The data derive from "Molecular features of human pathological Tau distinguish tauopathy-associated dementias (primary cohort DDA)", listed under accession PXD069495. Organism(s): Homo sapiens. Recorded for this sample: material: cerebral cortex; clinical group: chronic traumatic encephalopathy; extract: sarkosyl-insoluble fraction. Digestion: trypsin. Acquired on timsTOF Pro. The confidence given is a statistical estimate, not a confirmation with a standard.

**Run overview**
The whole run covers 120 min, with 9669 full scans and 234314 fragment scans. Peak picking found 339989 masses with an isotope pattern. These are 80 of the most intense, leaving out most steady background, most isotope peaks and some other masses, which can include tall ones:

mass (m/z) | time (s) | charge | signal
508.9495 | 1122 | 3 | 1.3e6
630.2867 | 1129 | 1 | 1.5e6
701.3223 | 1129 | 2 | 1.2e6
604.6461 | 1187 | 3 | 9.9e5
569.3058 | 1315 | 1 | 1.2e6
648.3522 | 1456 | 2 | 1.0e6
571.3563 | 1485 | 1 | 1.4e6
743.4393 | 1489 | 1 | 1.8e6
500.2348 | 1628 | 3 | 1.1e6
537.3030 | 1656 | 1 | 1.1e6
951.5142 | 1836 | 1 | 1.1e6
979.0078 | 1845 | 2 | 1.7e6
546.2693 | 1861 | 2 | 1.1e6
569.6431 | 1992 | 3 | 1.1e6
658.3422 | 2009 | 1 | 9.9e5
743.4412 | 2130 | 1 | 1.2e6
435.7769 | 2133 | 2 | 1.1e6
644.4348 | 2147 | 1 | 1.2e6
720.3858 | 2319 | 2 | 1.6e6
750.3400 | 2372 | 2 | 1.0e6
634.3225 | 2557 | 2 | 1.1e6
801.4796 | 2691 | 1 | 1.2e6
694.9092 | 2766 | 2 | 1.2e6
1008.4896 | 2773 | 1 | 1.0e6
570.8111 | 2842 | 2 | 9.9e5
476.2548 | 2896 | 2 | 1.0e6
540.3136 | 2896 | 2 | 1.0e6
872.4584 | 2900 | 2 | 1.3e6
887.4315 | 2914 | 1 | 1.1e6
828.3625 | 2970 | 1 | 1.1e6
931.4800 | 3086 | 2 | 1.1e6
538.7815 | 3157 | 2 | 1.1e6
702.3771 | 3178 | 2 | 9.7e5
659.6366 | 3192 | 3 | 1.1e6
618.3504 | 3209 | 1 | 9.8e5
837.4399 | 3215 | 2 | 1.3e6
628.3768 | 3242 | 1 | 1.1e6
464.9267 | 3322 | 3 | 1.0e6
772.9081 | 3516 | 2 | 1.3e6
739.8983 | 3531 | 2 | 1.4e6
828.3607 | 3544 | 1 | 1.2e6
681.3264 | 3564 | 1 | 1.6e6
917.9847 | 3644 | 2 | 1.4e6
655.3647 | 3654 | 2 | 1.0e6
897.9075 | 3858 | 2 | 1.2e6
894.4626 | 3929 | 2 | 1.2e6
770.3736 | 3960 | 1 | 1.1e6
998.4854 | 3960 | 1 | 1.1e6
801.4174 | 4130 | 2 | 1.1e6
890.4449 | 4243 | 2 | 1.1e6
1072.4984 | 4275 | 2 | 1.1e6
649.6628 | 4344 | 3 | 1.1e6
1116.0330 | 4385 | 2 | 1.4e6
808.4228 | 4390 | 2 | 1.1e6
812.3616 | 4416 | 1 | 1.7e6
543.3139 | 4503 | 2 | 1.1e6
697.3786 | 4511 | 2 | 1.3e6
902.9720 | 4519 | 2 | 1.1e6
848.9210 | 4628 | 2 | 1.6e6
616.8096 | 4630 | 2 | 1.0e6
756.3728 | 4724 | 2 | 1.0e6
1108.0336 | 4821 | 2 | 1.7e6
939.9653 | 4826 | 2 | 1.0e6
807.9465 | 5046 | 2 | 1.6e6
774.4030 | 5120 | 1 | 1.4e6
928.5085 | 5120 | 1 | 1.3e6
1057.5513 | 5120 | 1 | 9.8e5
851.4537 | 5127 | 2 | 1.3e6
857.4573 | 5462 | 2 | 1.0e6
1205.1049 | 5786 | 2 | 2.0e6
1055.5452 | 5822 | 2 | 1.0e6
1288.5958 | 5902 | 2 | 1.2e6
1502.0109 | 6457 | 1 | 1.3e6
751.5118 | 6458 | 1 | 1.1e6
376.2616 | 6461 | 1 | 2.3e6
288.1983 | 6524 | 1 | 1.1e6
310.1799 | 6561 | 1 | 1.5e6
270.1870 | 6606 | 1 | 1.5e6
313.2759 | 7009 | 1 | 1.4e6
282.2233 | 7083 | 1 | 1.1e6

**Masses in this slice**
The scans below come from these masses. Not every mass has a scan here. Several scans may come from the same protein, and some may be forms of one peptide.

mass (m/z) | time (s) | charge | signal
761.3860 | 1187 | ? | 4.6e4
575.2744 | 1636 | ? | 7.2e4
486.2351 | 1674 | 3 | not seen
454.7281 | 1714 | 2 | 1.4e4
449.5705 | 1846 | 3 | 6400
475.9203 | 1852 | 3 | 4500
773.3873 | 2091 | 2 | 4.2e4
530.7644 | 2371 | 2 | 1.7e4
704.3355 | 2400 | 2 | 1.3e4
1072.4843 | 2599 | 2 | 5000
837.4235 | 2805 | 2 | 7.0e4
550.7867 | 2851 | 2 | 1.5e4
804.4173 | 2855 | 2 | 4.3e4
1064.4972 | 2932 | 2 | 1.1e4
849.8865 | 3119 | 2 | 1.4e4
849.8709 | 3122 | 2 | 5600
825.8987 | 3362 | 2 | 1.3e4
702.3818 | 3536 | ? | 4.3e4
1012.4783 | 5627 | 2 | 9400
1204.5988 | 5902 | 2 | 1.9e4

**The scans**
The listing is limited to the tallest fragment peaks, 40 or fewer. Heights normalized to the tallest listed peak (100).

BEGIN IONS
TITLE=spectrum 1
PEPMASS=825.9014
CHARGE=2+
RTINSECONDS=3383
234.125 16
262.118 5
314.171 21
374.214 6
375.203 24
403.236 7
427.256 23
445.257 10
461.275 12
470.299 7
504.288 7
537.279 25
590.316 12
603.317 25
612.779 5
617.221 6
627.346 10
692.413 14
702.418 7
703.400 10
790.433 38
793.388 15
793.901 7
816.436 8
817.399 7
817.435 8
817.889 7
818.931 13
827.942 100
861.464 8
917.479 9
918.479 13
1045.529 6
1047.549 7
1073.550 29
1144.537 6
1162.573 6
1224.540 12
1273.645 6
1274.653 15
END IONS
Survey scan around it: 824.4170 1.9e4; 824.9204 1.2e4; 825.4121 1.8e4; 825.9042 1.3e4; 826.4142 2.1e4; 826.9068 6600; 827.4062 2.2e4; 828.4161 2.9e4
Ranking:
1. DVVIC(+47.98)PDASLEDAKK | highly likely, 90%
Source protein: Parkinson disease protein 7 (PARK7, Q99497)
Peak labels:
b3: 314.17
b4: 427.26
y4: 461.28
y10++: 537.28
y5: 590.32
y11++: 612.78
y6: 703.40
y7: 790.43
y8: 861.46
y10: 1073.55
y11: 1224.54

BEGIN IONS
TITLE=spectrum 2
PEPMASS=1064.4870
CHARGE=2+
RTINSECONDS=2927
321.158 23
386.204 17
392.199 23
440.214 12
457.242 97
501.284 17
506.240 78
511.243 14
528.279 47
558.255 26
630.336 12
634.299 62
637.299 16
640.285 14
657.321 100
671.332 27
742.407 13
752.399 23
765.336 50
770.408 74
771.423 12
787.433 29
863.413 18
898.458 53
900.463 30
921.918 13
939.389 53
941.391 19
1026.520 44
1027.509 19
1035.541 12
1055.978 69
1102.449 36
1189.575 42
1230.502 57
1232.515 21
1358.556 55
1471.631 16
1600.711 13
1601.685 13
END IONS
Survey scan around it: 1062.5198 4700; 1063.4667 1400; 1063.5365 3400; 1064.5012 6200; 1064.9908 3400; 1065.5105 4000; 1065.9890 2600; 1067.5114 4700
Ranking:
1. VSQAAAELQQYC(+71.04)MQNAC(+71.04)K | almost certain, 99%
Source protein: Guanine nucleotide-binding protein G(I)/G(S)/G(O) subunit gamma-10 (GNG10, P50151)
Peak labels:
y2: 321.16
b4: 386.20
y3: 392.20
b5-NH3: 440.21
b5: 457.24
y4: 506.24
b6-NH3: 511.24
b6: 528.28
y5: 634.30
b7-NH3: 640.29
b7: 657.32
a8: 742.41
b8-H2O: 752.40
y6: 765.34
b8: 770.41
b9: 898.46
y7: 939.39
b10: 1026.52
parent-NH3++: 1055.98
y8: 1102.45
b11: 1189.58
y9: 1230.50
y10: 1358.56
y11: 1471.63
y12: 1600.71

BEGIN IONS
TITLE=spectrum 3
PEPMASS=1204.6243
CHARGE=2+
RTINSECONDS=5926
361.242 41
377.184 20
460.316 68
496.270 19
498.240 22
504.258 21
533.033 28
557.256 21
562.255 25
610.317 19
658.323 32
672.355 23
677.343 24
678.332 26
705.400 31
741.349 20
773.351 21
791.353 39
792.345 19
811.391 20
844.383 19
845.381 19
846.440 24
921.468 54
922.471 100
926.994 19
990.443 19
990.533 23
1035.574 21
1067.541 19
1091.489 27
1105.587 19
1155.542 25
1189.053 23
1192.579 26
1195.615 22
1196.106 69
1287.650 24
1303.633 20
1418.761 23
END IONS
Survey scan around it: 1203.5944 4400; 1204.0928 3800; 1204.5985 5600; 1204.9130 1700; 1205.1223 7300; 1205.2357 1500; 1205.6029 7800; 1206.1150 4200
Ranking:
1. QTFDLADAQTVLALSEC(+71.04)AVTLK | highly likely, 90%
Source protein: Exportin-T (XPOT, O43592)
Peak labels:
y3: 361.24
b3: 377.18
y4: 460.32
b6-H2O: 658.32
y6: 705.40
b7-H2O: 773.35
b7: 791.35
b8-H2O: 844.38
b8-NH3: 845.38
y8: 921.47
b9: 990.44
b10: 1091.49
y10: 1105.59
parent-H2O++: 1195.62
parent-NH3++: 1196.11
b12: 1303.63
y13: 1418.76

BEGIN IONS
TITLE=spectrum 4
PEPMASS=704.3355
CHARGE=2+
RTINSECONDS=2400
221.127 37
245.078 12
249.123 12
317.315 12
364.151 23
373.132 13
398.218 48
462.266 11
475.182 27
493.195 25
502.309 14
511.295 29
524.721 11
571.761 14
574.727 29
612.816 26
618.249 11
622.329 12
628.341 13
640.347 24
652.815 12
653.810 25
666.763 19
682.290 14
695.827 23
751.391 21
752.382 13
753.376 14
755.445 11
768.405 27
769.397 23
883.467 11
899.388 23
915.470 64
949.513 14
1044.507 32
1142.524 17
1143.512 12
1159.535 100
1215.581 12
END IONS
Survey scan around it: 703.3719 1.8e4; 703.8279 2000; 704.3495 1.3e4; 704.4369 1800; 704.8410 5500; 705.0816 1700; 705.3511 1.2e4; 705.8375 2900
Ranking:
1. TFDEFQELHNK | almost certain, 99%
Source protein: Phosphatidylinositol 4-phosphate 3-kinase C2 domain-containing subunit alpha (PIK3C2A, O00443)
Peak labels:
a2: 221.13
int(DE): 245.08
b2: 249.12
b3: 364.15
y3: 398.22
b4-H2O: 475.18
b4: 493.20
y4: 511.30
y9-NH3++: 571.76
y5-H2O: 622.33
y5: 640.35
y10++: 653.81
parent-NH3++: 695.83
y6: 768.41
y7: 915.47
y8: 1044.51
y9-NH3: 1142.52
y9: 1159.54

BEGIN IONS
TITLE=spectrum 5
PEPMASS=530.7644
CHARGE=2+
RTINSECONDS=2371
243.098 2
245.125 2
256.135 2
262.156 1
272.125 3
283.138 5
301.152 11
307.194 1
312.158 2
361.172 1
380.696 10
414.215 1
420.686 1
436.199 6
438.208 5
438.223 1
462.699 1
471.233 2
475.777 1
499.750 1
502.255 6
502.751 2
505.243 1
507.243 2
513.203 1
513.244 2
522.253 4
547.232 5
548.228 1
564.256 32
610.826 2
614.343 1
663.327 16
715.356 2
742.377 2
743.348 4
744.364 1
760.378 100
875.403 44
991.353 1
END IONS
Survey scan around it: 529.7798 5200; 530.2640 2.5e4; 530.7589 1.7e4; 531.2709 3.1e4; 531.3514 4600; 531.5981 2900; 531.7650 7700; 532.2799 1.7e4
Ranking:
1. GKDPVQC(+71.04)SR | almost certain, 99%
Source protein: Parkinson disease protein 7 (PARK7, Q99497)
Peak labels:
y2-NH3: 245.13
y2: 262.16
b3-H2O: 283.14
b3: 301.15
int(DPV): 312.16
y6++: 380.70
y3: 436.20
y7++: 438.21
y8++: 502.26
parent-NH3++: 522.25
y4-NH3: 547.23
y4: 564.26
y5: 663.33
y6-H2O: 742.38
y6-NH3: 743.35
y6: 760.38
y7: 875.40

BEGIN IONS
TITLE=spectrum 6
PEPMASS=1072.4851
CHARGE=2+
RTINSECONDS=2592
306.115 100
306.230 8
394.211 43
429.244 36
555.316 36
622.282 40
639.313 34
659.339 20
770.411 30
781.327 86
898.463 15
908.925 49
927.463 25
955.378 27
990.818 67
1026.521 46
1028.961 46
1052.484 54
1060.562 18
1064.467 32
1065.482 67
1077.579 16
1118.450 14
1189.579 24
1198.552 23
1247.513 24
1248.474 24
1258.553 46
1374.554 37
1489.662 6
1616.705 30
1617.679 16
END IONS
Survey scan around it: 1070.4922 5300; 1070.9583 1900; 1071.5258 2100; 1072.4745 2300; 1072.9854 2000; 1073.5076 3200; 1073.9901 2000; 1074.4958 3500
Against scan 2, this peptide measures about 16.00 Da heavier. Shared peaks include scan 2's b8, b9, b10 and b11. Shifted by that mass: that scan's y6 to 781.33, y7 to 955.38, y8 to 1118.45, y10 to 1374.55, y12 to 1616.71.
Ranking:
1. VSQAAAELQQYC(+71.04)M(+15.99)QNAC(+71.04)K | highly likely, 90%
Source protein: Guanine nucleotide-binding protein G(I)/G(S)/G(O) subunit gamma-10 (GNG10, P50151)
Peak labels:
b7-H2O: 639.31
b8: 770.41
y6: 781.33
b9: 898.46
y7: 955.38
b10: 1026.52
y8: 1118.45
b11: 1189.58
y10: 1374.55
y12: 1616.71

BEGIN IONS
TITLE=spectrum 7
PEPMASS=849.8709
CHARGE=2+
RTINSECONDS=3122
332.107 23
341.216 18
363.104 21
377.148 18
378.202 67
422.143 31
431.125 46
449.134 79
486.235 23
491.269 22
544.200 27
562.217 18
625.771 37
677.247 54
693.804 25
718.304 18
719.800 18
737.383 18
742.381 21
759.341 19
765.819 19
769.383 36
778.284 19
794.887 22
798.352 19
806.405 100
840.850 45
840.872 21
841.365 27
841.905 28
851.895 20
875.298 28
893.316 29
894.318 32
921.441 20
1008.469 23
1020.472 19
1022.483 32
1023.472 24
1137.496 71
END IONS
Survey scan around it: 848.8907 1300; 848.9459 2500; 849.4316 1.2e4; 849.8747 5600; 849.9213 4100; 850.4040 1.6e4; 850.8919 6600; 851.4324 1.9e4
Ranking:
1. (+27.99)-MSDSLDTDPSMLGSSK | less likely, 35%
Source protein: Ras-related protein Rab-3B (RAB3B, P20337), if the peptide is right
Peak labels:
int(DTD): 332.11
y4: 378.20
b4-H2O: 431.13
b4: 449.13
int(PSMLG): 486.24
b5-H2O: 544.20
b5: 562.22
b6: 677.25
y14-NH3++: 718.30
b7: 778.28
y8: 806.41
parent-H2O++: 840.85
parent-NH3++: 841.37
b8-H2O: 875.30
b8: 893.32
b8 M+1: 894.32
y9: 921.44
y10: 1022.48
y11: 1137.50

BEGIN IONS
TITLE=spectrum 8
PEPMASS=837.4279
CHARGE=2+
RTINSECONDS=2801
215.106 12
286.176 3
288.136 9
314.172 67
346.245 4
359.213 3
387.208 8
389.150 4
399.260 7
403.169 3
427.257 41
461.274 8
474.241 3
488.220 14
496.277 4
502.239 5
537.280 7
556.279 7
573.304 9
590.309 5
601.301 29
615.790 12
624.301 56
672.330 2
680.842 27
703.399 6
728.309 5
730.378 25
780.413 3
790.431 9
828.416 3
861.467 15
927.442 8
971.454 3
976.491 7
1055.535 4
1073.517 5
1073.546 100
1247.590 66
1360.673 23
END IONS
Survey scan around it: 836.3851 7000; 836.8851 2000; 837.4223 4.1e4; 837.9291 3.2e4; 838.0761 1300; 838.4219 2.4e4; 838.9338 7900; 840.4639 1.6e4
Compared with scan 1, this peptide measures about 23.05 Da heavier. Shared peaks include that scan's b4, y4, y5, y6, y7, y8, y10 and y10++. Moved by the same mass, divided by the ion's charge: scan 1's y11 to 1247.59, y11++ to 624.30.
Ranking:
1. DVVIC(+71.04)PDASLEDAKK | almost certain, 99%
Source protein: Parkinson disease protein 7 (PARK7, Q99497)
Peak labels:
b2: 215.11
a3: 286.18
int(IC(+71.04)): 288.14
b3: 314.17
y3: 346.25
y7-NH3++: 387.21
a4: 399.26
b4: 427.26
y4: 461.27
y10++: 537.28
a5: 573.30
y5: 590.31
b5: 601.30
y11-NH3++: 615.79
y11++: 624.30
y12-NH3++: 672.33
y12++: 680.84
y6: 703.40
y13++: 730.38
y7: 790.43
parent-H2O++: 828.42
y8: 861.47
b9: 971.45
y9: 976.49
y10-H2O: 1055.54
y10: 1073.55
y11: 1247.59
y12: 1360.67

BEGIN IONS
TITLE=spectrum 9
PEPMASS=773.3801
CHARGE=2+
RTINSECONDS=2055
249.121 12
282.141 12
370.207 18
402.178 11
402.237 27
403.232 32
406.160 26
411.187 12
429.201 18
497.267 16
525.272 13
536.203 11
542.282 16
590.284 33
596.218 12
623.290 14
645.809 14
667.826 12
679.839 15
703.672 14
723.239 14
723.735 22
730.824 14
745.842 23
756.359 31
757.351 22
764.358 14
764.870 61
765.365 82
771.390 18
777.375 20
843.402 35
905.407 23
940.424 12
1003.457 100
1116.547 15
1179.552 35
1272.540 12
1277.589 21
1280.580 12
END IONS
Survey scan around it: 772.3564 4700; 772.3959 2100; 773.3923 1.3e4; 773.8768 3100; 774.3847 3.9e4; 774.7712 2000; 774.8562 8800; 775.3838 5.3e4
Ranking:
1. EGLELPEDEEEKK selected as M+1 | highly likely, 85%
Source protein: Heat shock protein HSP 90-beta (HSP90AB1, P08238) (or a close relative)
Peak labels:
b3-H2O: 282.14
b4-H2O: 411.19
b4: 429.20
b5: 542.28
y10++: 623.29
y11++: 679.84
parent-NH3++: 764.36
y6: 777.38
y8: 1003.46
y9: 1116.55

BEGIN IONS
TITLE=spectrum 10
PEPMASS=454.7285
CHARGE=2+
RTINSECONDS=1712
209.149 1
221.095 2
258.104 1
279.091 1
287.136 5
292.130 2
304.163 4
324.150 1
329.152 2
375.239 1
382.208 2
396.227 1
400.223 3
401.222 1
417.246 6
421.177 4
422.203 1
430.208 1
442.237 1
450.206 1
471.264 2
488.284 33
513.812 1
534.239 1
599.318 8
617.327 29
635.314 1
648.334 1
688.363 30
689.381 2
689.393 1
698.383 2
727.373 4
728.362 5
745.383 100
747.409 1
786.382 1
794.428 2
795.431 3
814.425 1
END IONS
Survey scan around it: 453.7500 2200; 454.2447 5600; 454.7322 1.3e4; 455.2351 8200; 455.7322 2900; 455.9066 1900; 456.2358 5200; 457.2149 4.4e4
Ranking:
1. YGAEALER | almost certain, 99%
Source protein: Hemoglobin subunit alpha (HBA1, P69905) (or a close relative)
Peak labels:
b2: 221.10
y2-NH3: 287.14
b3: 292.13
y2: 304.16
y3-NH3: 400.22
y3: 417.25
b4: 421.18
y4-NH3: 471.26
y4: 488.28
y5-H2O: 599.32
y5: 617.33
y6: 688.36
y7-H2O: 727.37
y7-NH3: 728.36
y7: 745.38

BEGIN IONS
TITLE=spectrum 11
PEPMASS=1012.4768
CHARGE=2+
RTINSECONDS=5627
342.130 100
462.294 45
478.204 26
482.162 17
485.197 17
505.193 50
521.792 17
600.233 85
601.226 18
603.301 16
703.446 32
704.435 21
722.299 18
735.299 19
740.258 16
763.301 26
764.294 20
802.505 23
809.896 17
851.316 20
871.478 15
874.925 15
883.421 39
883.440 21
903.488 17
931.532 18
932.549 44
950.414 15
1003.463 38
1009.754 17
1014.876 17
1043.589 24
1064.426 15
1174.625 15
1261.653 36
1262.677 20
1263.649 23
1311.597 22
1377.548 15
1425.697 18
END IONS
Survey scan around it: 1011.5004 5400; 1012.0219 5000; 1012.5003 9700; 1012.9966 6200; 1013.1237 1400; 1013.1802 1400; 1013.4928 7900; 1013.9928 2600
Ranking:
1. (-17.03)-QFPEDYSDQEVLQTLTK | almost certain, 99%
Source protein: DENN domain-containing protein 1A (DENND1A, Q8TEH3)
Peak labels:
int(PED): 342.13
y4: 462.29
b4: 485.20
int(PEDY): 505.19
y9-NH3++: 521.79
b5: 600.23
y6: 703.45
a6: 735.30
b6: 763.30
y7: 802.51
y15-NH3++: 874.93
y15++: 883.42
y8: 931.53
parent-H2O++: 1003.46
y10: 1174.63
y11: 1261.65

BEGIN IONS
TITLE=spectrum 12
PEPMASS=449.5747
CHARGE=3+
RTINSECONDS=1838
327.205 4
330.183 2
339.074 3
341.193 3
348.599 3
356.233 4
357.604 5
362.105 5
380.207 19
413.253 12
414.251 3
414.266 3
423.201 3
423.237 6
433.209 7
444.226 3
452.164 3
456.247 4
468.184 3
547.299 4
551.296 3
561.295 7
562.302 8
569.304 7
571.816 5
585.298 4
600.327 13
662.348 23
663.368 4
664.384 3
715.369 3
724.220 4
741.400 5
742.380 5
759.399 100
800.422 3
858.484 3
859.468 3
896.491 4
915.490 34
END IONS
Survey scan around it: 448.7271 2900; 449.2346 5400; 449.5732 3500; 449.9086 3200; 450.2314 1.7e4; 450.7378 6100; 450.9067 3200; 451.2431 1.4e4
Ranking:
1. M(+15.99)VELVPASDTLR | less likely, 30%
Source protein: Phosphatidylinositol 4-phosphate 3-kinase C2 domain-containing subunit alpha (PIK3C2A, O00443), if the peptide is right
Peak labels:
y7++: 380.21
y11++: 600.33
y6: 662.35
y7-H2O: 741.40
y7-NH3: 742.38
y7: 759.40
y8: 858.48

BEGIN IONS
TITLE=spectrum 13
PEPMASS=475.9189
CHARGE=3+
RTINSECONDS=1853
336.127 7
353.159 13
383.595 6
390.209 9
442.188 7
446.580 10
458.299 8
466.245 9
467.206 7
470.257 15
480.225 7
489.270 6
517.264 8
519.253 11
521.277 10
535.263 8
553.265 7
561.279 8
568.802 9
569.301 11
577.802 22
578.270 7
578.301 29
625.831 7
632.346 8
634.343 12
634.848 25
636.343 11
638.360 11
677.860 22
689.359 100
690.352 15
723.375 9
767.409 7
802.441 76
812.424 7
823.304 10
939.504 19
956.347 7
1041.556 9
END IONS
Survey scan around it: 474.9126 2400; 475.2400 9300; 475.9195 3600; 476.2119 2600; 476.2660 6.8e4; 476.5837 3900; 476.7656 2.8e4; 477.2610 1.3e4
Ranking:
1. ASINTHLGIEQSR | almost certain, 99%
Source protein: Casein kinase I isoform epsilon (CSNK1E, P49674) (or a close relative)
Peak labels:
int(NTH): 353.16
y3: 390.21
int(INTH): 466.25
y8++: 470.26
y4: 519.25
y10-H2O++: 568.80
y10-H2O++ M+1: 569.30
y10++: 577.80
y10++ M+1: 578.30
y11-NH3++: 625.83
y5: 632.35
y11++: 634.34
y12++: 677.86
y6: 689.36
y7: 802.44
y8: 939.50

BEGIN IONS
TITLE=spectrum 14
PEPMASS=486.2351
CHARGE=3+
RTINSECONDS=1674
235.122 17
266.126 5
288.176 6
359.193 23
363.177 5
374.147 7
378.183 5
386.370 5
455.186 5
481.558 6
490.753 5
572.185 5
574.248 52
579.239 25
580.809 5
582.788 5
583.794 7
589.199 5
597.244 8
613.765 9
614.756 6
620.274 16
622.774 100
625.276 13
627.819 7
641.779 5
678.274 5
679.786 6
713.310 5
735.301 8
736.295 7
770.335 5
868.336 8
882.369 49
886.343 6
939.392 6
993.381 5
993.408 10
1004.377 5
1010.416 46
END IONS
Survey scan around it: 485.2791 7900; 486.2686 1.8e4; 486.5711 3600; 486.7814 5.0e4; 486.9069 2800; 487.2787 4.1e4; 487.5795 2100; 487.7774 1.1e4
Ranking:
1. VIPHQFDSC(+71.04)PDK | almost certain, 99%
Source protein: EVI5-like protein (EVI5L, Q96CN4)
Peak labels:
int(PH): 235.12
int(HQ): 266.13
y3: 359.19
int(PHQ): 363.18
y9++: 574.25
y10-H2O++: 613.77
y5: 620.27
y10++: 622.77
int(PHQFD): 625.28
y6: 735.30
y7: 882.37
y8-NH3: 993.41

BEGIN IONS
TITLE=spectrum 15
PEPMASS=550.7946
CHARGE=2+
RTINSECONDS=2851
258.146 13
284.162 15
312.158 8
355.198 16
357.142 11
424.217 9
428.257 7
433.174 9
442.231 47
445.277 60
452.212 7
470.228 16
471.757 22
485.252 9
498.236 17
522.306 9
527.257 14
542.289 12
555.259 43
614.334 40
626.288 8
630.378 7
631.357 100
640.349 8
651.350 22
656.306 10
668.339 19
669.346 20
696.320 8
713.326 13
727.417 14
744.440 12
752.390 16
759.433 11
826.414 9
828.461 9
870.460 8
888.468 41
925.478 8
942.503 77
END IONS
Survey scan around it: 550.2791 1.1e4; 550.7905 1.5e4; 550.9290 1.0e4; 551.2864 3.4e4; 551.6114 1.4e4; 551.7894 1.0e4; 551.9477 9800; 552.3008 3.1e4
Ranking:
1. SAD(-18.01)TLWGIQK | about even, 45%
2. SADT(-18.01)LWGIQK | about even, 40%
Positional isomers that this scan does not fully resolve.
Source protein: L-lactate dehydrogenase A chain (LDHA, P00338)
Peak labels under the best match:
y2-NH3: 258.15
int(D(-18.01)TL): 312.16
b4: 357.14
y4-NH3: 428.26
a5: 442.23
y4: 445.28
b5-H2O: 452.21
b5: 470.23
y8++: 471.76
int(WGIQ): 485.25
int(D(-18.01)TLW): 498.24
y5-NH3: 614.33
y5: 631.36
b6: 656.31
b7: 713.33
y6-NH3: 727.42
y6: 744.44
b8: 826.41
y7-NH3: 828.46
y8-NH3: 925.48
y8: 942.50

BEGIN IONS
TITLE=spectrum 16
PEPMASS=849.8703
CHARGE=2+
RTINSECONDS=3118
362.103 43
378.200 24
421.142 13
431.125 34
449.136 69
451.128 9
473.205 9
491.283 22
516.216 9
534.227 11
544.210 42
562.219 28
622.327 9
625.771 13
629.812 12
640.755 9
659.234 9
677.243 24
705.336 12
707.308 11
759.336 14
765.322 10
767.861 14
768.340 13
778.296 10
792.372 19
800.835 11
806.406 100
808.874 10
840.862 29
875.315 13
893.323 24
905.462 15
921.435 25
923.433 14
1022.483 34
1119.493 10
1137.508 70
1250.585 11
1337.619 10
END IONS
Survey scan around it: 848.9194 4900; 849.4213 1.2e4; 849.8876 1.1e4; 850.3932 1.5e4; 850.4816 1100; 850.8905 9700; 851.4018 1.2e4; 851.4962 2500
Ranking:
1. (+27.99)-MSDSLDTDPSMLGSSK | highly likely, 90%
Source protein: Ras-related protein Rab-3B (RAB3B, P20337)
Peak labels:
b3: 362.10
y4: 378.20
a4: 421.14
b4-H2O: 431.13
b4: 449.14
y5: 491.28
a5: 534.23
b5-H2O: 544.21
b5: 562.22
y6: 622.33
b6-H2O: 659.23
b6: 677.24
b7: 778.30
y8: 806.41
parent-H2O++: 840.86
b8-H2O: 875.32
b8: 893.32
y9: 921.44
y10: 1022.48
y11-H2O: 1119.49
y11: 1137.51
y12: 1250.59
y13: 1337.62

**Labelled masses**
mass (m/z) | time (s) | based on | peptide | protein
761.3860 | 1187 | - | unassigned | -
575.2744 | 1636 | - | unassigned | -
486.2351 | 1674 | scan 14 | VIPHQFDSC(+71.04)PDK | EVI5L
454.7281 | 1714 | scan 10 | YGAEALER | HBA1 (or a close relative)
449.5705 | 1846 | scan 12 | M(+15.99)VELVPASDTLR (only a guess) | PIK3C2A, if the peptide is right
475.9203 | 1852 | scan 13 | ASINTHLGIEQSR | CSNK1E (or a close relative)
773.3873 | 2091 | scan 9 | EGLELPEDEEEKK selected as M+1 | HSP90AB1 (or a close relative)
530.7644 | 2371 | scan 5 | GKDPVQC(+71.04)SR | PARK7
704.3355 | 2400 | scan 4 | TFDEFQELHNK | PIK3C2A
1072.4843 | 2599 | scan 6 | VSQAAAELQQYC(+71.04)M(+15.99)QNAC(+71.04)K | GNG10
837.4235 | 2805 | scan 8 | DVVIC(+71.04)PDASLEDAKK | PARK7
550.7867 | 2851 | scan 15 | SAD(-18.01)TLWGIQK (site uncertain) | LDHA
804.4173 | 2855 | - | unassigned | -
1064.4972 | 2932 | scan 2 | VSQAAAELQQYC(+71.04)MQNAC(+71.04)K | GNG10
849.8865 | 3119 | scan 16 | (+27.99)-MSDSLDTDPSMLGSSK | RAB3B
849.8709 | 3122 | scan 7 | (+27.99)-MSDSLDTDPSMLGSSK (only a guess) | RAB3B, if the peptide is right
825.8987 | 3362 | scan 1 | DVVIC(+47.98)PDASLEDAKK | PARK7
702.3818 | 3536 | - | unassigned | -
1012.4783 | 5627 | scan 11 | (-17.03)-QFPEDYSDQEVLQTLTK | DENND1A
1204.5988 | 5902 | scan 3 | QTFDLADAQTVLALSEC(+71.04)AVTLK | XPOT

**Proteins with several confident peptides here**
- Scans 1, 5 and 8: 2 peptides of Parkinson disease protein 7 (PARK7, Q99497). These scans cover residues 40-63 of its 189 residues.